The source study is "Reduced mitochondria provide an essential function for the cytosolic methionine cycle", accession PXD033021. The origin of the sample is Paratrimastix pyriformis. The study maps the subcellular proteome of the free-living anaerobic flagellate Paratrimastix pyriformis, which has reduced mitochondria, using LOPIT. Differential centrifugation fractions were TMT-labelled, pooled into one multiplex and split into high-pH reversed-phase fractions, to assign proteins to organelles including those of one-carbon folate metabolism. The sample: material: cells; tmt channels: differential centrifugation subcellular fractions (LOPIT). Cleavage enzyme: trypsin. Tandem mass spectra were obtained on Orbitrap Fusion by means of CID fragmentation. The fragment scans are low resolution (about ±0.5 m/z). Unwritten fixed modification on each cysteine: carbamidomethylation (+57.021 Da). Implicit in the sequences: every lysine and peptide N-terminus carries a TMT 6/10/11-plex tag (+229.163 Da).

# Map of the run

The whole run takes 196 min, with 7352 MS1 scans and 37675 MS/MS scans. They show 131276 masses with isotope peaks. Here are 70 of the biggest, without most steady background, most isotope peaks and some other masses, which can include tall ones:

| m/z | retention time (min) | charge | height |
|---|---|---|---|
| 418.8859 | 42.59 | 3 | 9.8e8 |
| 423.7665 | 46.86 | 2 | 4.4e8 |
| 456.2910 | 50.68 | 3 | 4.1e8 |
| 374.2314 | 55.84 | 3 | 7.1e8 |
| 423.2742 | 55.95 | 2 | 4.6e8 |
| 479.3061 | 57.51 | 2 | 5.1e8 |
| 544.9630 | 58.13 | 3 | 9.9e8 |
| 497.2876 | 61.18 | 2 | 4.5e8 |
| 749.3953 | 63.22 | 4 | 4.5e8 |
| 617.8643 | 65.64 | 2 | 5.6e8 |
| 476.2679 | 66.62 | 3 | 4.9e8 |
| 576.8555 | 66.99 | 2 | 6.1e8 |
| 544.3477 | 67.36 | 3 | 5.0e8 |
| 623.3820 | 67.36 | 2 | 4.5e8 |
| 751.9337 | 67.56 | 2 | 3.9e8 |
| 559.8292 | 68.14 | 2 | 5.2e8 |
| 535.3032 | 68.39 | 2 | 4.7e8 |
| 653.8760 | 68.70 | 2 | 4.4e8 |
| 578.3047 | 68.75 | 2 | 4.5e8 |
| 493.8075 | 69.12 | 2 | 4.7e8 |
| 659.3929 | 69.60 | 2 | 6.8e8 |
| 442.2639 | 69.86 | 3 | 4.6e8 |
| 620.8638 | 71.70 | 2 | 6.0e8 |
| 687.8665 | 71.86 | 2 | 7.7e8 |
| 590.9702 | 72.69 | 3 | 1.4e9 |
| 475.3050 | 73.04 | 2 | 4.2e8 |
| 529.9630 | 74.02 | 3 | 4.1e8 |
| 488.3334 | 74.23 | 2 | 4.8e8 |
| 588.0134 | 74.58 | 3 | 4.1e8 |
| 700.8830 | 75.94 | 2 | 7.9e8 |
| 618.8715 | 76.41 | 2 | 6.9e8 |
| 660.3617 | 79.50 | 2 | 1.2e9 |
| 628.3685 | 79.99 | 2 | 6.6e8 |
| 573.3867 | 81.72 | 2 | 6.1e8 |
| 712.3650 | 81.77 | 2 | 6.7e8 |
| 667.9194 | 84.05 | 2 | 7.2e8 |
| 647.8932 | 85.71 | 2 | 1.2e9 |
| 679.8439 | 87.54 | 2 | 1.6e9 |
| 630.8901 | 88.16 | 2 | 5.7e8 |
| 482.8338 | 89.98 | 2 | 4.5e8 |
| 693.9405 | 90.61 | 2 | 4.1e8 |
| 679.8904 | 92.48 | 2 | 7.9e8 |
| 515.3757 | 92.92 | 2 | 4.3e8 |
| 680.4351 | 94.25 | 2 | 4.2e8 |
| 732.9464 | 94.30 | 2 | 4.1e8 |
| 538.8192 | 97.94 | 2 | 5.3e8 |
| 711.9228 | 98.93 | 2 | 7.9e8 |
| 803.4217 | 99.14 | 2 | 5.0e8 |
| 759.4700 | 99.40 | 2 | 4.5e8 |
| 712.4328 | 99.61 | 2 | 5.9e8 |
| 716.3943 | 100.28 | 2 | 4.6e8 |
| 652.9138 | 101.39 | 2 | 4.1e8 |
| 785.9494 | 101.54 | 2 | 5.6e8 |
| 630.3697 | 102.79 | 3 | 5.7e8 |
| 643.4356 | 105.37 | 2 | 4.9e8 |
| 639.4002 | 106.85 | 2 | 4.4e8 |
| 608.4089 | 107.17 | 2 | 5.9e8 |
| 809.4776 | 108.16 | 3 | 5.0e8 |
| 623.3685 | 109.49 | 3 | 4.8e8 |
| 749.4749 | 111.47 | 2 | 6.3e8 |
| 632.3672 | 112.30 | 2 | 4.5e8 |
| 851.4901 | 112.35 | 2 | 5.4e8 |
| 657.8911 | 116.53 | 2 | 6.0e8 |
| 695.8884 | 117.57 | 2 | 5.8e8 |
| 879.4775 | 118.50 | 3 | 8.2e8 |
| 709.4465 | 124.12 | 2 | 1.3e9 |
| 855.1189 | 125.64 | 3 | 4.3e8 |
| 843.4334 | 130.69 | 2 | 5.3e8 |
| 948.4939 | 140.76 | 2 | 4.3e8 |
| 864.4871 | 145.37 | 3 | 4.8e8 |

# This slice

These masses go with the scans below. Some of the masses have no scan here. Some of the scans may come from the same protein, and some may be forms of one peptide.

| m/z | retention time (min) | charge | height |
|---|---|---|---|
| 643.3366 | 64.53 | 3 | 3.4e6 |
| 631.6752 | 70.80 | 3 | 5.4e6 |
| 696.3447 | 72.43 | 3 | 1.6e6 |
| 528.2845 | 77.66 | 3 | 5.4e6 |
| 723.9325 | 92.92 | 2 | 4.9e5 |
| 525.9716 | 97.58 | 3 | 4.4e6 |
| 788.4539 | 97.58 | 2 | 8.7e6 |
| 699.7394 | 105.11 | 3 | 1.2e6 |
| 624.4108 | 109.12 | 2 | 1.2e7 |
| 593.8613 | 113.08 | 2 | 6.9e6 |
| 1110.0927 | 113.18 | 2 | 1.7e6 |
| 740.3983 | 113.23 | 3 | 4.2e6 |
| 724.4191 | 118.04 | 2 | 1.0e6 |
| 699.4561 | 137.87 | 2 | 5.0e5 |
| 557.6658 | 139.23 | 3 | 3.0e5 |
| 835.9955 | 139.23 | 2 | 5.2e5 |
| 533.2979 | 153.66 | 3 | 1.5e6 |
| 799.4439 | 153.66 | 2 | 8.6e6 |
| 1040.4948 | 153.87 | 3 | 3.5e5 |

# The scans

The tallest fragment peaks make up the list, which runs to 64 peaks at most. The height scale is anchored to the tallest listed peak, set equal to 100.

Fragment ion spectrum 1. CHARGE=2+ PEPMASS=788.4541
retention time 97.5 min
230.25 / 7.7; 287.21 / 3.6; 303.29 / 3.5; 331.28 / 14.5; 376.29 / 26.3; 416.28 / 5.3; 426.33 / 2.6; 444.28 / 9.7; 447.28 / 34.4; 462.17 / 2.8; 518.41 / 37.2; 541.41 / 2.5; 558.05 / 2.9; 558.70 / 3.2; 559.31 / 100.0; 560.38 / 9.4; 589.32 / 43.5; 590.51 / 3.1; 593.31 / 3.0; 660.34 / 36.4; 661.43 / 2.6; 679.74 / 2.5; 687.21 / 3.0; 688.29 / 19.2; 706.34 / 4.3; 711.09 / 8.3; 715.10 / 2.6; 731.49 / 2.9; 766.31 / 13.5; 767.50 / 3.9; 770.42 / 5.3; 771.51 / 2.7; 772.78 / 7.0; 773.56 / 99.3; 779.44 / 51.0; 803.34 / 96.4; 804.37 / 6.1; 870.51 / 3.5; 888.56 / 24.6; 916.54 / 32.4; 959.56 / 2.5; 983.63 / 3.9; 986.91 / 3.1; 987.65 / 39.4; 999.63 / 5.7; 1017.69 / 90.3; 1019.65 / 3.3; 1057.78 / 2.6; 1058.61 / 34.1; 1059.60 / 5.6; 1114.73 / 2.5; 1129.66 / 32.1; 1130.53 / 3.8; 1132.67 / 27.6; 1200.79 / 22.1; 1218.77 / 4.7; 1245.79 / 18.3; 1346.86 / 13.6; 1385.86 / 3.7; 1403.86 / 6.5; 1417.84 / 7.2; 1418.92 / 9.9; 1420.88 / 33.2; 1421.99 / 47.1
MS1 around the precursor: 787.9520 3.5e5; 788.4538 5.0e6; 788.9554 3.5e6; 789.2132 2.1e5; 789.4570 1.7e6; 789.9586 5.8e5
Possible peptides: {"TLDEDLAAAAK": 0.99}
Source protein: RNA cytidine acetyltransferase (PAPYR_795, A0ABQ8UV75)
Annotation: 303.29 [a1] | 331.28 [b1] | 376.29 [y1] | 416.28 [a2] | 426.33 [b2-18] | 444.28 [b2] | 447.28 [y2] | 518.41 [y3] | 541.41 [b3-18] | 559.31 [b3] | 560.38 [b3 M+1] | 589.32 [y4] | 590.51 [y4 M+1] | 660.34 [y5] | 661.43 [y5 M+1] | 688.29 [b4] | 773.56 [y6] | 779.44 [prec-18^2] | 803.34 [b5] | 804.37 [b5 M+1] | 870.51 [y7-18] | 888.56 [y7] | 916.54 [b6] | 959.56 [a7] | 987.65 [b7] | 999.63 [y8-18] | 1017.69 [y8] | 1058.61 [b8] | 1059.60 [b8 M+1] | 1114.73 [y9-18] | 1129.66 [b9] | 1130.53 [b9 M+1] | 1132.67 [y9] | 1200.79 [b10] | 1245.79 [y10]

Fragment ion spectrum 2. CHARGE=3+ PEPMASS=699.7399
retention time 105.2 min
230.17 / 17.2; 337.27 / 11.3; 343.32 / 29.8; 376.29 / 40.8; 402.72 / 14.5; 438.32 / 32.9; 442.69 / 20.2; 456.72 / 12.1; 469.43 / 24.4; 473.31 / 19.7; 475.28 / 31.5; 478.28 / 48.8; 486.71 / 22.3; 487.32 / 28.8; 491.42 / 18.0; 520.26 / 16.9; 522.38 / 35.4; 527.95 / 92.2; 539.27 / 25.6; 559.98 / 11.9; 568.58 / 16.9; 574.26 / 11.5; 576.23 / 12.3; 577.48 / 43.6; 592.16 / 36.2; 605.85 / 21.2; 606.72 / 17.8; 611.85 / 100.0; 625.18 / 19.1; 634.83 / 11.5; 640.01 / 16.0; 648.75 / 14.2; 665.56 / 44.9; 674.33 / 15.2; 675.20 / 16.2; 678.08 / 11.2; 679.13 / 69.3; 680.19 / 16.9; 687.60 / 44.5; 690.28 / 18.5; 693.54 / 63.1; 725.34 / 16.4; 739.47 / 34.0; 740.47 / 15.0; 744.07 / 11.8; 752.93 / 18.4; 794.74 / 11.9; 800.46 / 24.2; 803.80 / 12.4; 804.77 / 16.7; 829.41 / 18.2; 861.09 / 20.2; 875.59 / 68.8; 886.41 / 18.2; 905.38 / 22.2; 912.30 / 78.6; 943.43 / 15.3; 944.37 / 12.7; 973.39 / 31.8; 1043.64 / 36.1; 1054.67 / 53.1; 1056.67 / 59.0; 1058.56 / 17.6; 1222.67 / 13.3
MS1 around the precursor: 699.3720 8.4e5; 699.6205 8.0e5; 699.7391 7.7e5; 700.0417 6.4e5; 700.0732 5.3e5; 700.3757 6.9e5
Possible peptides: {"LPVPPAAPAPAGPATAAAATR": 0.90}
Source protein: Structural maintenance of chromosomes protein (PAPYR_1950, A0ABQ8UV10)
Annotation: 343.32 [b1] | 527.95 [y12^2] | 539.27 [b3] | 611.85 [y14^2] | 634.83 [b12^2] | 829.41 [y9 or y19^2] | 875.59 [b7] | 886.41 [y10] | 1043.64 [b9] | 1054.67 [y12] | 1222.67 [y14]

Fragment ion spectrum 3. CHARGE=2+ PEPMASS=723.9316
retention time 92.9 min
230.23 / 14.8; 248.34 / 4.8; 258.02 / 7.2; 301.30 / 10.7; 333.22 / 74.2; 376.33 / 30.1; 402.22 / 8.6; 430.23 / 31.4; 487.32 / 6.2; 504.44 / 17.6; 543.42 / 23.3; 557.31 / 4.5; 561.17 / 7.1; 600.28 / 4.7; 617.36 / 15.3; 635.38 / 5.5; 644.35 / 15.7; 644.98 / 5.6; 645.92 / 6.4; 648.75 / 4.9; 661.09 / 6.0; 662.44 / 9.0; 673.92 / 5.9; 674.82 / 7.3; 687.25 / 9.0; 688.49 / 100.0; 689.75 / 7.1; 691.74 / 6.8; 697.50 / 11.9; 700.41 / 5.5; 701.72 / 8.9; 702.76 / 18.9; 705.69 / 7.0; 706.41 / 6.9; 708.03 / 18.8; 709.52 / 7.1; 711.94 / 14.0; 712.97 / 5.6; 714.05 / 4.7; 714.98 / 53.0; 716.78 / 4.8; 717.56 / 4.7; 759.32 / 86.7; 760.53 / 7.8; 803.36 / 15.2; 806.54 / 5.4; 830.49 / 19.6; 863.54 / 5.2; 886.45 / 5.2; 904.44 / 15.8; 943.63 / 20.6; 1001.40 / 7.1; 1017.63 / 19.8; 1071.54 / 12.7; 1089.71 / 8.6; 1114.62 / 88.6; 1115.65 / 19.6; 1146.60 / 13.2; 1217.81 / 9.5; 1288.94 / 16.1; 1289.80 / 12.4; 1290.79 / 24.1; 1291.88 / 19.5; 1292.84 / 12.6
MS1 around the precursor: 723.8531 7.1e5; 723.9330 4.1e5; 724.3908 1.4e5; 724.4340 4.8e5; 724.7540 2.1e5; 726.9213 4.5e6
Possible peptides: {"AELTDALQK": 0.99}
Source protein: Uncharacterized protein (PAPYR_3972, A0ABQ8UL27)
Annotation: 301.30 [b1] | 376.33 [y1] | 402.22 [a2] | 430.23 [b2] | 487.32 [y2-17] | 504.44 [y2] | 543.42 [b3] | 600.28 [y3-17] | 617.36 [y3] | 644.35 [b4] | 688.49 [y4] | 714.98 [prec-18^2] | 759.32 [b5] | 803.36 [y5] | 830.49 [b6] | 886.45 [y6-18] | 904.44 [y6] | 943.63 [b7] | 1017.63 [y7] | 1071.54 [b8] | 1146.60 [y8]

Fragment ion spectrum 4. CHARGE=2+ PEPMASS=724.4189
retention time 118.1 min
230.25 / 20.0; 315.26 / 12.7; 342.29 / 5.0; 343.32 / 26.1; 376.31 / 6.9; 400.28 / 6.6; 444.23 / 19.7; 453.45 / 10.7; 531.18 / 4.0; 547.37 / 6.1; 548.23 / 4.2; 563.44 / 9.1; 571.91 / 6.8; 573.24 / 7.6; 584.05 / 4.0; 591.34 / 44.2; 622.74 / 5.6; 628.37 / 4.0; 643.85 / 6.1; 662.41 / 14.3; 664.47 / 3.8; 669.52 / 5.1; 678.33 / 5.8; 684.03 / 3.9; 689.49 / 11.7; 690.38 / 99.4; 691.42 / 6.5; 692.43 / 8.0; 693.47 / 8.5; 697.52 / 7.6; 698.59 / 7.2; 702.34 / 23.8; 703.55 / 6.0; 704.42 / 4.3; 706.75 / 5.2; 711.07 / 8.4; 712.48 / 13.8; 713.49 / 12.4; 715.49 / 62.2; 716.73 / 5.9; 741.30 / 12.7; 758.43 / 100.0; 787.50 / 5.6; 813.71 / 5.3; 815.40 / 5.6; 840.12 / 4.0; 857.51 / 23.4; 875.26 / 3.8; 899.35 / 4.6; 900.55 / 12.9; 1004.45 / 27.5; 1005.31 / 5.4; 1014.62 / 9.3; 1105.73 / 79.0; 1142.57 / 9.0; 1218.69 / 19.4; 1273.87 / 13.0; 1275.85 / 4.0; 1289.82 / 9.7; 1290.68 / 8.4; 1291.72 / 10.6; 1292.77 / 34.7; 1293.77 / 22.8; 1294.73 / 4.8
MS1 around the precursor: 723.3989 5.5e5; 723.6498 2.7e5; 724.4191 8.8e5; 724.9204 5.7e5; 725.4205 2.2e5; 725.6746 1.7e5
Possible peptides: {"LTFVPLNQMR": 0.99}
Source protein: Structural maintenance of chromosomes protein (PAPYR_1950, A0ABQ8UV10)
Annotation: 315.26 [a1] | 343.32 [b1] | 444.23 [b2] | 531.18 [y4-17] | 563.44 [a3] | 573.24 [b3-18] | 591.34 [b3] | 662.41 [a4] | 690.38 [b4] | 691.42 [b4 M+1] | 715.49 [prec-18^2] | 741.30 [y6-17] | 758.43 [y6] | 787.50 [b5] | 857.51 [y7] | 900.55 [b6] | 1004.45 [y8] | 1005.31 [y8 M+1] | 1014.62 [b7] | 1105.73 [y9] | 1142.57 [b8] | 1273.87 [b9]

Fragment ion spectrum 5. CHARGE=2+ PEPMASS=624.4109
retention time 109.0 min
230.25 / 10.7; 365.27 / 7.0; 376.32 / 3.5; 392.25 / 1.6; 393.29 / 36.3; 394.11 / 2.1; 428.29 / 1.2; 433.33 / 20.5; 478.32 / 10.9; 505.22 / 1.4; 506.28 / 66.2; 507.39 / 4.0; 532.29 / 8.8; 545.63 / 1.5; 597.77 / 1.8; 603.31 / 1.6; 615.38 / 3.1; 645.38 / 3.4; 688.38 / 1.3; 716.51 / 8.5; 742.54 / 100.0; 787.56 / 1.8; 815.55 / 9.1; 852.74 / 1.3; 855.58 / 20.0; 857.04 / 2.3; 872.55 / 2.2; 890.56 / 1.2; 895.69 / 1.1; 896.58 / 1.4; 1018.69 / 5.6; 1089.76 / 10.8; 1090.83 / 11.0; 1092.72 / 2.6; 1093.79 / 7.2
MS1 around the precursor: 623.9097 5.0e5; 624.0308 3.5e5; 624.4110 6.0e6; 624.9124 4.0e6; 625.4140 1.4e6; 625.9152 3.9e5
Possible peptides: {"YLPLVGK": 0.99}
Source protein: Short chain dehydrogenase (PAPYR_3278, A0ABQ8UN79)
Annotation: 365.27 [a1] | 376.32 [y1] | 393.29 [b1] | 394.11 [b1 M+1] | 433.33 [y2] | 478.32 [a2] | 506.28 [b2] | 507.39 [b2 M+1] | 532.29 [y3] | 615.38 [prec-18^2] | 645.38 [y4] | 716.51 [b4] | 742.54 [y5] | 815.55 [b5] | 855.58 [y6] | 872.55 [b6]

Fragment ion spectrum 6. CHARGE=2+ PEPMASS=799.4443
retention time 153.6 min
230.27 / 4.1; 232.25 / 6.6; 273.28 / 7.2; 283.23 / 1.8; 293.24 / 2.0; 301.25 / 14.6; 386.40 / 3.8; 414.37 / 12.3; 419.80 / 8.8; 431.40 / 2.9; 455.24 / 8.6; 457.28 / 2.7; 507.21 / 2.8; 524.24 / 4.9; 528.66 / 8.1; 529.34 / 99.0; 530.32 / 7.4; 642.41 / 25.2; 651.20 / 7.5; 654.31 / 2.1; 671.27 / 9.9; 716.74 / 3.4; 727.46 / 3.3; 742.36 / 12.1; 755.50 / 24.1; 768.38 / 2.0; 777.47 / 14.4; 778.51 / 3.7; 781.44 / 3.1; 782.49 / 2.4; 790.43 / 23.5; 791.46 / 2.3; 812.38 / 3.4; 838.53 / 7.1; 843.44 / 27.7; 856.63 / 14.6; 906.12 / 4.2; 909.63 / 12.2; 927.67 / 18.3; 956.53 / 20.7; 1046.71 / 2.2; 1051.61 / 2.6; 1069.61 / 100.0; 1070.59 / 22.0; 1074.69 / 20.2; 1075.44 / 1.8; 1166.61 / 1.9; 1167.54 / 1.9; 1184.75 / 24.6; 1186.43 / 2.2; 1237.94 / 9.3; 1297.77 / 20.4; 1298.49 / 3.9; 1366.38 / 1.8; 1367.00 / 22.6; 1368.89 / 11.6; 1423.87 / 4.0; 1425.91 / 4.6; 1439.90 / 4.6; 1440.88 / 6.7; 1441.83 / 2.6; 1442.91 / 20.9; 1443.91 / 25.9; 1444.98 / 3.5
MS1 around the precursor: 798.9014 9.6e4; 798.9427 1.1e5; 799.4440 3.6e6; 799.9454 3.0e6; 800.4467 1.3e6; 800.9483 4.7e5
Possible peptides: {"ALDLLTAFYEGR": 0.99}
Source protein: RNA cytidine acetyltransferase (PAPYR_795, A0ABQ8UV75)
Annotation: 232.25 [y2] | 273.28 [a1] | 301.25 [b1] | 386.40 [a2] | 414.37 [b2] | 507.21 [y4-17] | 524.24 [y4] | 529.34 [b3] | 530.32 [b3 M+1] | 642.41 [b4] | 654.31 [y5-17] | 671.27 [y5] | 727.46 [a5] | 742.36 [y6] | 755.50 [b5] | 790.43 [prec-18^2] | 838.53 [b6-18] | 843.44 [y7] | 856.63 [b6] | 909.63 [b7-18] | 927.67 [b7] | 956.53 [y8] | 1046.71 [a8] | 1051.61 [y9-18] | 1069.61 [y9] | 1070.59 [y9 M+1] | 1074.69 [b8] | 1166.61 [y10-18] | 1184.75 [y10] | 1297.77 [y11] | 1423.87 [b11]

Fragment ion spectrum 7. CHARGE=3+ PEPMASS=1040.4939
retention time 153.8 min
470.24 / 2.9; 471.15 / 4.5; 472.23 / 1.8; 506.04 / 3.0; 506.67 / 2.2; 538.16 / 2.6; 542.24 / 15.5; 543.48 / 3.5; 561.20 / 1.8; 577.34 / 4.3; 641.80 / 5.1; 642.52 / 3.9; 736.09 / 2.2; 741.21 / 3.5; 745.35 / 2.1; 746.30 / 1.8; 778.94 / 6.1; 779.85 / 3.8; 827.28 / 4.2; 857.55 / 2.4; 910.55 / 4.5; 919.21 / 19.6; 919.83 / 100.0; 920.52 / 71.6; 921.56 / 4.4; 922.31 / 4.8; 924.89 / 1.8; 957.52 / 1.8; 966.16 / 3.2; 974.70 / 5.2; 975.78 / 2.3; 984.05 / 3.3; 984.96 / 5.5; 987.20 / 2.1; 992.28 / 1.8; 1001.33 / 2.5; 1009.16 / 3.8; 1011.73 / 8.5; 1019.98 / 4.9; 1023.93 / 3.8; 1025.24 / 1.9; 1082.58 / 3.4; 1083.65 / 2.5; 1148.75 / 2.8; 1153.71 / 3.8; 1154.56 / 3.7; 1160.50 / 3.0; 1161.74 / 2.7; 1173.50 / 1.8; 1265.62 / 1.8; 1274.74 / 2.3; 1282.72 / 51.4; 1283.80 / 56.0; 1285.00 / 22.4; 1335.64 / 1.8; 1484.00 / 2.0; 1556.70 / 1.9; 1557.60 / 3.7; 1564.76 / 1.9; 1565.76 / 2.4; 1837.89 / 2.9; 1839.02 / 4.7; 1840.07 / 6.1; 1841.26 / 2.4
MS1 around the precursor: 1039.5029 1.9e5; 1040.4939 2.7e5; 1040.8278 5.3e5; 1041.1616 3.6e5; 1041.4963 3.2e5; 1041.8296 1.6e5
Possible peptides: {"QLAPQEDAAEPPSPWLDAFCEDFTR": 0.90}
Source protein: RNA cytidine acetyltransferase (PAPYR_795, A0ABQ8UV75)
Annotation: 538.16 [y4] | 542.24 [b3] | 778.94 [y12^2] | 827.28 [y6] | 910.55 [y15-18^2] | 919.83 [y15^2] | 984.05 [y16^2] | 1011.73 [b7] | 1082.58 [b8] | 1083.65 [b8 M+1] | 1153.71 [b9] | 1160.50 [y9] | 1282.72 [b10] | 1556.70 [y12] | 1837.89 [y15]

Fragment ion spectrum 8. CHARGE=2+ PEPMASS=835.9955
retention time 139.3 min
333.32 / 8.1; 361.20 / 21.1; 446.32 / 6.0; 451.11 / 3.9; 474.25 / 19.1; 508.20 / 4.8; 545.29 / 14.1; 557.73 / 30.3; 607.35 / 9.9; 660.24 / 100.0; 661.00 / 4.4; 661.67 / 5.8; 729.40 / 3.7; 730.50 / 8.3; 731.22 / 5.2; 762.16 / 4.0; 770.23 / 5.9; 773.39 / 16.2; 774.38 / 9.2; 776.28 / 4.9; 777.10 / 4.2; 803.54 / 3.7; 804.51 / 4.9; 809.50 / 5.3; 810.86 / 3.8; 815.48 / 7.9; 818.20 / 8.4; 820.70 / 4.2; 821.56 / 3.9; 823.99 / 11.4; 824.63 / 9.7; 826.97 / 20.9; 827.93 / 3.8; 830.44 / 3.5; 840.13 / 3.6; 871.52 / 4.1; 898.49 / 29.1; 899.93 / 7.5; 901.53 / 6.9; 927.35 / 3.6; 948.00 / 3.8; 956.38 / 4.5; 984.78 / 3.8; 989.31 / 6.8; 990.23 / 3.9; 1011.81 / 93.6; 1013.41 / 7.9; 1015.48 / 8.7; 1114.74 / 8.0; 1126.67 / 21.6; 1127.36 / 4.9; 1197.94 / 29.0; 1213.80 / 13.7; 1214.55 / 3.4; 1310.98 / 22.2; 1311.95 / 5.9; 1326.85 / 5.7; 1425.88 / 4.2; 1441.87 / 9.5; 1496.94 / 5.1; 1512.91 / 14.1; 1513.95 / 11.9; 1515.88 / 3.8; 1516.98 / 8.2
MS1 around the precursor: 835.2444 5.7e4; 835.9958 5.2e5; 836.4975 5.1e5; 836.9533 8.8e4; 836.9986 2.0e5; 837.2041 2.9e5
Possible peptides: {"MLADLGANVVLVAR": 0.99}
Source protein: Short chain dehydrogenase (PAPYR_3278, A0ABQ8UN79)
Annotation: 333.32 [a1] | 361.20 [b1] | 446.32 [a2] | 474.25 [b2] | 545.29 [b3] | 557.73 [y5] | 660.24 [b4] | 773.39 [b5] | 774.38 [b5 M+1] | 824.63 [y8-17] | 826.97 [prec-18^2] | 830.44 [b6] | 898.49 [y9] | 901.53 [b7] | 1011.81 [y10] | 1015.48 [b8] | 1114.74 [b9] | 1126.67 [y11] | 1197.94 [y12] | 1213.80 [b10] | 1310.98 [y13] | 1311.95 [y13 M+1] | 1326.85 [b11] | 1425.88 [b12] | 1496.94 [b13]

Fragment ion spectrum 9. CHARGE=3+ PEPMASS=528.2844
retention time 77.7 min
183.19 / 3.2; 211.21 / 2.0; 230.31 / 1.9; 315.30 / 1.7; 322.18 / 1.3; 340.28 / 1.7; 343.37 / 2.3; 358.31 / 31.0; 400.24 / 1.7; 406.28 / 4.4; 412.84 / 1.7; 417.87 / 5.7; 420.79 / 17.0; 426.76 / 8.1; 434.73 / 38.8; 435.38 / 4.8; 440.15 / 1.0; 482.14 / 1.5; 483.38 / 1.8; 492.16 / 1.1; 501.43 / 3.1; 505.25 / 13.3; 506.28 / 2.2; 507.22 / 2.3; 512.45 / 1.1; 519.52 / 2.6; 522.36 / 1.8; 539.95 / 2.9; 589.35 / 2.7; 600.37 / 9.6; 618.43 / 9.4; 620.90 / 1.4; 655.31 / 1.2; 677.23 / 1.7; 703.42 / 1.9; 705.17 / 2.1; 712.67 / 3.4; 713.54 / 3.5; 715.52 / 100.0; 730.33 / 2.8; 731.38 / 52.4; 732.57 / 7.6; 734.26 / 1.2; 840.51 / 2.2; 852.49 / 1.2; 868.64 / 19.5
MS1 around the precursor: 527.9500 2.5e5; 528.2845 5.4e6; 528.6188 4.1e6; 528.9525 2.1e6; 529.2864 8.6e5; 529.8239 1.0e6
Possible peptides: {"IGEAMHPLVCAR": 0.99}
Source protein: Short chain dehydrogenase (PAPYR_3278, A0ABQ8UN79)
Annotation: 343.37 [b1] | 358.31 [y6^2] | 406.28 [y3] | 426.76 [y7^2] | 434.73 [b6^2] | 501.43 [a3] | 505.25 [y4] | 506.28 [y4 M+1] | 539.95 [b8^2] | 589.35 [b9^2] | 600.37 [b4 or y5-18] | 618.43 [y5] | 705.17 [b11^2] | 713.54 [b5-18] | 715.52 [y6] | 731.38 [b5] | 732.57 [b5 M+1] | 868.64 [b6]

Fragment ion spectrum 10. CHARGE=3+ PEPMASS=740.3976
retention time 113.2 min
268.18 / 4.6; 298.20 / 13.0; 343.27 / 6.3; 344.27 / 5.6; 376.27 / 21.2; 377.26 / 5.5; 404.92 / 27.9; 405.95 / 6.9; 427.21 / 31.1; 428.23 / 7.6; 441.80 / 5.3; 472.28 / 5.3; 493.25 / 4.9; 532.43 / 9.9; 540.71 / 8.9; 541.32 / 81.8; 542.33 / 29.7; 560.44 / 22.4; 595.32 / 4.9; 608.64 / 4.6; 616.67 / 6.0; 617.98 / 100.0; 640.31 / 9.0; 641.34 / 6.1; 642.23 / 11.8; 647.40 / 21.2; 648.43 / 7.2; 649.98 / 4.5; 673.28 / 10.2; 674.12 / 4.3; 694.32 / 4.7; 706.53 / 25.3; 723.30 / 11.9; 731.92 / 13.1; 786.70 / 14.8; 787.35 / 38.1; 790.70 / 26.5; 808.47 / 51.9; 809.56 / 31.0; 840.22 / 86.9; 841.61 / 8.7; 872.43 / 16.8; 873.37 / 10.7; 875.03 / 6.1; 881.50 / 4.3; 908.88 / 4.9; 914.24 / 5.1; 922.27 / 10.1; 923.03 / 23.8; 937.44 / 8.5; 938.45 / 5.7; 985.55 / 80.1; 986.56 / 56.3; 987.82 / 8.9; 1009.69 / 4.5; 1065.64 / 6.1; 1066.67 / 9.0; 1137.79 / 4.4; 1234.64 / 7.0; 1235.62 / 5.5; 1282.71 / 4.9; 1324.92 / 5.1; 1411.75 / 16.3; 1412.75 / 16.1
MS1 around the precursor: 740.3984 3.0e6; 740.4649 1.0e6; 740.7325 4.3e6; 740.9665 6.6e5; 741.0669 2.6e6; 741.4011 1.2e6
Possible peptides: {"VLGEDELPAEEPAVPTPAR": 0.99}
Source protein: RNA cytidine acetyltransferase (PAPYR_795, A0ABQ8UV75)
Annotation: 343.27 [y3] | 404.92 [y8^2] | 427.21 [y4-17] | 428.23 [y4-17 M+1] | 541.32 [y5] | 542.33 [y5 M+1] | 560.44 [y11-18^2] | 617.98 [y12^2] | 640.31 [y6] | 642.23 [b10^2] | 694.32 [y7-17] | 706.53 [b11^2] | 787.35 [y15-18^2] | 790.70 [b13^2] | 808.47 [y8] | 809.56 [y8 M+1] | 840.22 [b14^2] | 872.43 [b6] | 873.37 [b6 M+1] | 937.44 [y9] | 938.45 [y9 M+1] | 985.55 [b7] | 986.56 [b7 M+1] | 987.82 [b17^2] | 1066.67 [y10] | 1234.64 [y12] | 1235.62 [y12 M+1] | 1282.71 [b10] | 1411.75 [b11] | 1412.75 [b11 M+1]

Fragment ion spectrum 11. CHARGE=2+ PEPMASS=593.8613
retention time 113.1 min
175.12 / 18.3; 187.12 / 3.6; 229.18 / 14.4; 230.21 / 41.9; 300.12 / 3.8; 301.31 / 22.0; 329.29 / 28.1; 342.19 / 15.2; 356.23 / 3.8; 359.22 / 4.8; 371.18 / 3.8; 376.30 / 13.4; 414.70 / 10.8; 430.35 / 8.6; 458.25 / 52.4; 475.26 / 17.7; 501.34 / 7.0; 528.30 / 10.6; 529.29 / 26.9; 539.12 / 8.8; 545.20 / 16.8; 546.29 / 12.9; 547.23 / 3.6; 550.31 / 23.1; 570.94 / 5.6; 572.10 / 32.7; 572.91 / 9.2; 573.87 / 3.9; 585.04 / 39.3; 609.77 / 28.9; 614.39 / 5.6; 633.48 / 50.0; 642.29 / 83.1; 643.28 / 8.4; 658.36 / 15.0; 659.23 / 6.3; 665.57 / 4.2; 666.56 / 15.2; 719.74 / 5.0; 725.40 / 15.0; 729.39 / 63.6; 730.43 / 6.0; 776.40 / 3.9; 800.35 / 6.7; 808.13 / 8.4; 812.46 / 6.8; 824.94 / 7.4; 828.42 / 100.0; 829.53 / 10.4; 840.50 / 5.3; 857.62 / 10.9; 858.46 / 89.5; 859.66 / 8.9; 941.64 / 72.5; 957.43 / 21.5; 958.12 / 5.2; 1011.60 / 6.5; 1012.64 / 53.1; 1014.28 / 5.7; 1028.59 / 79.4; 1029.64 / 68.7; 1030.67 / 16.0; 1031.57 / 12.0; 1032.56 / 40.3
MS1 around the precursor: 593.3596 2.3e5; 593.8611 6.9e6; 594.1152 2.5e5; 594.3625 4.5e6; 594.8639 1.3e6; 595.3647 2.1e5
Possible peptides: {"VEALWLAR": 0.99}
Source protein: Short chain dehydrogenase (PAPYR_3278, A0ABQ8UN79)
Annotation: 175.12 [y1] | 229.18 [y2-17] | 301.31 [a1] | 329.29 [b1] | 342.19 [y3-17] | 359.22 [y3] | 430.35 [a2] | 458.25 [b2] | 501.34 [a3] | 528.30 [y4-17] | 529.29 [b3] | 545.20 [y4] | 585.04 [prec-18^2] | 614.39 [a4] | 642.29 [b4] | 643.28 [b4 M+1] | 658.36 [y5] | 659.23 [y5 M+1] | 729.39 [y6] | 730.43 [y6 M+1] | 828.42 [b5] | 829.53 [b5 M+1] | 840.50 [y7-18] | 858.46 [y7] | 941.64 [b6] | 1012.64 [b7]

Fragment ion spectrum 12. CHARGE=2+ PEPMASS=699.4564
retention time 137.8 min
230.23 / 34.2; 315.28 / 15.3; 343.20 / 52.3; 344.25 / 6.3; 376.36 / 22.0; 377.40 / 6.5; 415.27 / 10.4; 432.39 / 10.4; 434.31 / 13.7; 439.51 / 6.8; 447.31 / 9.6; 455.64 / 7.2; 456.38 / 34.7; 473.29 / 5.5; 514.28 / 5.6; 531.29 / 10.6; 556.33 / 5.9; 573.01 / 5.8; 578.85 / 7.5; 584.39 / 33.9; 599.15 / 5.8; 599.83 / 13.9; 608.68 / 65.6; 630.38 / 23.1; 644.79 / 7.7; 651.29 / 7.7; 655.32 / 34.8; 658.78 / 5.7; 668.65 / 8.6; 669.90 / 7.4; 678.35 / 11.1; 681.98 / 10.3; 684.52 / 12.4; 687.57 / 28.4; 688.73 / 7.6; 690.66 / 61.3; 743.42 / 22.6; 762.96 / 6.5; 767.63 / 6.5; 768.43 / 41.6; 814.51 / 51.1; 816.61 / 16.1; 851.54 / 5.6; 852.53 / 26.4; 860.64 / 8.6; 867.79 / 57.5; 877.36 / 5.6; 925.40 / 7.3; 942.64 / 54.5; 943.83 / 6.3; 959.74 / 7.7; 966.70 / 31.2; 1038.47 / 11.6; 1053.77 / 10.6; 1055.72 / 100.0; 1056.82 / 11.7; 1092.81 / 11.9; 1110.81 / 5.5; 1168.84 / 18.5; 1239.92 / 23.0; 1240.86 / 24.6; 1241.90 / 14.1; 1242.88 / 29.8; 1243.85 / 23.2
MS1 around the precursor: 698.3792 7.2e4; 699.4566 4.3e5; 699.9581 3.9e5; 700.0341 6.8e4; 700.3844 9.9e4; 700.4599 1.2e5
Possible peptides: {"ILQALVVSGLR": 0.99}
Source protein: PH domain-containing protein (PAPYR_4123, A0ABQ8UKJ0)
Annotation: 315.28 [a1] | 343.20 [b1] | 415.27 [y4-17] | 432.39 [y4] | 456.38 [b2] | 514.28 [y5-17] | 531.29 [y5] | 556.33 [a3] | 584.39 [b3] | 630.38 [y6] | 655.32 [b4] | 690.66 [prec-18^2] | 743.42 [y7] | 768.43 [b5] | 814.51 [y8] | 942.64 [y9] | 943.83 [y9 M+1] | 966.70 [b7] | 1053.77 [b8] | 1055.72 [y10] | 1056.82 [y10 M+1] | 1110.81 [b9]

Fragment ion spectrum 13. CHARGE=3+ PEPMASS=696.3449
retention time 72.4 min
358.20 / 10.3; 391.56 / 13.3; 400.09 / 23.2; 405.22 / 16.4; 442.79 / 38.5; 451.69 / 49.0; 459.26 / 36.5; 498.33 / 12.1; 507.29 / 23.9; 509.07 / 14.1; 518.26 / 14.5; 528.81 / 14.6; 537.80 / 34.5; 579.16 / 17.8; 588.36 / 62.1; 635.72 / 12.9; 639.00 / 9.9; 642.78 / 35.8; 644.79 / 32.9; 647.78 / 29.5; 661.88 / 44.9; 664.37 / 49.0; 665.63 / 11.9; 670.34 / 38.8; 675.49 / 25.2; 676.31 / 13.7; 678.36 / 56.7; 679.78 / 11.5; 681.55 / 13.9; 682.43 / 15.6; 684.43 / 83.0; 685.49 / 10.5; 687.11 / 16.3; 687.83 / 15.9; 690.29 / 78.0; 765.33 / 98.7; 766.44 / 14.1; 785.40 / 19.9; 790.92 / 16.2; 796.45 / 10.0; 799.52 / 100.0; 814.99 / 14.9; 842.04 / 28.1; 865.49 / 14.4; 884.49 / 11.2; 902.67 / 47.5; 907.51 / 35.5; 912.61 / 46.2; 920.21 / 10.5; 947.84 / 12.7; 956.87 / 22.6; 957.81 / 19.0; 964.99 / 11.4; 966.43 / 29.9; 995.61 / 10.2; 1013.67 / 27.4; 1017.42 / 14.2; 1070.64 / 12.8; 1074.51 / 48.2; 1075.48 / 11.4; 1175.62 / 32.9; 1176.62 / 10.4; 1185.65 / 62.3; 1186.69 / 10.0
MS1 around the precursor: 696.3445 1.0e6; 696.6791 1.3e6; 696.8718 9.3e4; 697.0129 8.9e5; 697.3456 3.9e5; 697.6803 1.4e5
Possible peptides: {"QTPNELTGDHSCIMVR": 0.99}
Source protein: RNA cytidine acetyltransferase (PAPYR_795, A0ABQ8UV75)
Annotation: 358.20 [b1] | 405.22 [y3] | 459.26 [b2] | 518.26 [y4] | 537.80 [y9^2] | 588.36 [y10^2] | 644.79 [y11^2] | 661.88 [b10^2] | 670.34 [b4] | 678.36 [y5] | 765.33 [y6] | 785.40 [b12^2] | 799.52 [b5] | 814.99 [y14^2] | 842.04 [b13^2] | 865.49 [y15^2] | 884.49 [y7-18 or a6] | 902.67 [y7] | 907.51 [b14^2] | 912.61 [b6] | 956.87 [b15^2] | 995.61 [b7-18] | 1013.67 [b7] | 1017.42 [y8] | 1070.64 [b8] | 1074.51 [y9] | 1075.48 [y9 M+1] | 1175.62 [y10] | 1176.62 [y10 M+1] | 1185.65 [b9] | 1186.69 [b9 M+1]

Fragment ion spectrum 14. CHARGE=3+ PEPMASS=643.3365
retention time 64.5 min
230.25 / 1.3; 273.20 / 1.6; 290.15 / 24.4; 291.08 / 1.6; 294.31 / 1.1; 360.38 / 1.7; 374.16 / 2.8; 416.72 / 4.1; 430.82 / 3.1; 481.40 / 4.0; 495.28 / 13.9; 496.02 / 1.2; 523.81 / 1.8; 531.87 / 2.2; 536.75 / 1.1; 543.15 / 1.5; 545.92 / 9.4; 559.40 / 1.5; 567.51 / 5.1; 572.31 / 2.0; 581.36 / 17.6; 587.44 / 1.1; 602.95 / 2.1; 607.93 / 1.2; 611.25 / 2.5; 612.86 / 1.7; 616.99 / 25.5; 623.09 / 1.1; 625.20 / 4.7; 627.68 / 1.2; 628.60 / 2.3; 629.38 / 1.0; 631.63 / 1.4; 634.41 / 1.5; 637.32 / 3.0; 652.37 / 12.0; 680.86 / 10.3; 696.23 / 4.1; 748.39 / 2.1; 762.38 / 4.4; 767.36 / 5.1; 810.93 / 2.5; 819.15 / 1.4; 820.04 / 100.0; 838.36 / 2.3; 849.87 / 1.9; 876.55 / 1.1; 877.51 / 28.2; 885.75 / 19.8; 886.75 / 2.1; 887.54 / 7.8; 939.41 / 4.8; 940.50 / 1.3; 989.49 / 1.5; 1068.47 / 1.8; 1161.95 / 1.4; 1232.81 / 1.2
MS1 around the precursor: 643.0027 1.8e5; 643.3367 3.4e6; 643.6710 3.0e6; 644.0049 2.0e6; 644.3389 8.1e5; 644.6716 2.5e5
Possible peptides: {"KCLETAAAGYDDR": 0.99}
Source protein: Short chain dehydrogenase (PAPYR_3278, A0ABQ8UN79)
Annotation: 290.15 [y2] | 374.16 [b2^2] | 430.82 [b3^2] | 495.28 [b4^2] | 545.92 [b5^2] | 581.36 [b6^2] | 616.99 [b7^2] | 625.20 [y5] | 637.32 [prec-18^3] | 652.37 [b8^2] | 680.86 [b9^2] | 696.23 [y6] | 762.38 [b10^2] | 767.36 [y7] | 810.93 [b11-18^2] | 820.04 [b11^2] | 838.36 [y8] | 877.51 [b12^2] | 939.41 [y9] | 940.50 [y9 M+1] | 1068.47 [y10]

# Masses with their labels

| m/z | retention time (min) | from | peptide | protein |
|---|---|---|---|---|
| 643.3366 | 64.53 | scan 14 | KCLETAAAGYDDR | Short chain dehydrogenase (A0ABQ8UN79) |
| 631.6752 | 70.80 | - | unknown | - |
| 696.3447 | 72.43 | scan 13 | QTPNELTGDHSCIMVR | RNA cytidine acetyltransferase (A0ABQ8UV75) |
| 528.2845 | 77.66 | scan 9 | IGEAMHPLVCAR | Short chain dehydrogenase (A0ABQ8UN79) |
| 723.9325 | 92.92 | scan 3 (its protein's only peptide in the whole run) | AELTDALQK | Uncharacterized protein (A0ABQ8UL27) (rests on one peptide) |
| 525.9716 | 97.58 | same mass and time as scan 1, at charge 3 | TLDEDLAAAAK | RNA cytidine acetyltransferase (A0ABQ8UV75) |
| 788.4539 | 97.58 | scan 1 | TLDEDLAAAAK | RNA cytidine acetyltransferase (A0ABQ8UV75) |
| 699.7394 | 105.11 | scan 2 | LPVPPAAPAPAGPATAAAATR | Structural maintenance of chromosomes protein (A0ABQ8UV10) |
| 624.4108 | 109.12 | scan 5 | YLPLVGK | Short chain dehydrogenase (A0ABQ8UN79) |
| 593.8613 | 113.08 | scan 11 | VEALWLAR | Short chain dehydrogenase (A0ABQ8UN79) |
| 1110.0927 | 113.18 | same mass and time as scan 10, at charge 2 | VLGEDELPAEEPAVPTPAR | RNA cytidine acetyltransferase (A0ABQ8UV75) |
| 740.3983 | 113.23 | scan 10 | VLGEDELPAEEPAVPTPAR | RNA cytidine acetyltransferase (A0ABQ8UV75) |
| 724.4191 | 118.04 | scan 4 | LTFVPLNQMR | Structural maintenance of chromosomes protein (A0ABQ8UV10) |
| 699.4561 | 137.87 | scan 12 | ILQALVVSGLR | PH domain-containing protein (A0ABQ8UKJ0) |
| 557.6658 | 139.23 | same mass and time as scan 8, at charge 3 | MLADLGANVVLVAR | Short chain dehydrogenase (A0ABQ8UN79) |
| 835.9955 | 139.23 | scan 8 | MLADLGANVVLVAR | Short chain dehydrogenase (A0ABQ8UN79) |
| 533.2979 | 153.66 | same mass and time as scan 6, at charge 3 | ALDLLTAFYEGR | RNA cytidine acetyltransferase (A0ABQ8UV75) |
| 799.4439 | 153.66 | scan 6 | ALDLLTAFYEGR | RNA cytidine acetyltransferase (A0ABQ8UV75) |
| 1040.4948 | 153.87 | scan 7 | QLAPQEDAAEPPSPWLDAFCEDFTR | RNA cytidine acetyltransferase (A0ABQ8UV75) |

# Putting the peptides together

- Scans 1, 6, 7, 10 and 13: 5 peptides of RNA cytidine acetyltransferase (PAPYR_795, A0ABQ8UV75). These scans cover residues 7-18, 101-141, 315-325 and 386-404 of its 445 residues.
- Scans 2 and 4: 2 peptides of Structural maintenance of chromosomes protein (PAPYR_1950, A0ABQ8UV10). These scans cover residues 609-618 and 1360-1380 of its 1380 residues.
- Scans 5, 8, 9, 11 and 14: 5 peptides of Short chain dehydrogenase (PAPYR_3278, A0ABQ8UN79). These scans cover residues 61-74, 244-275 and 305-312 of its 317 residues.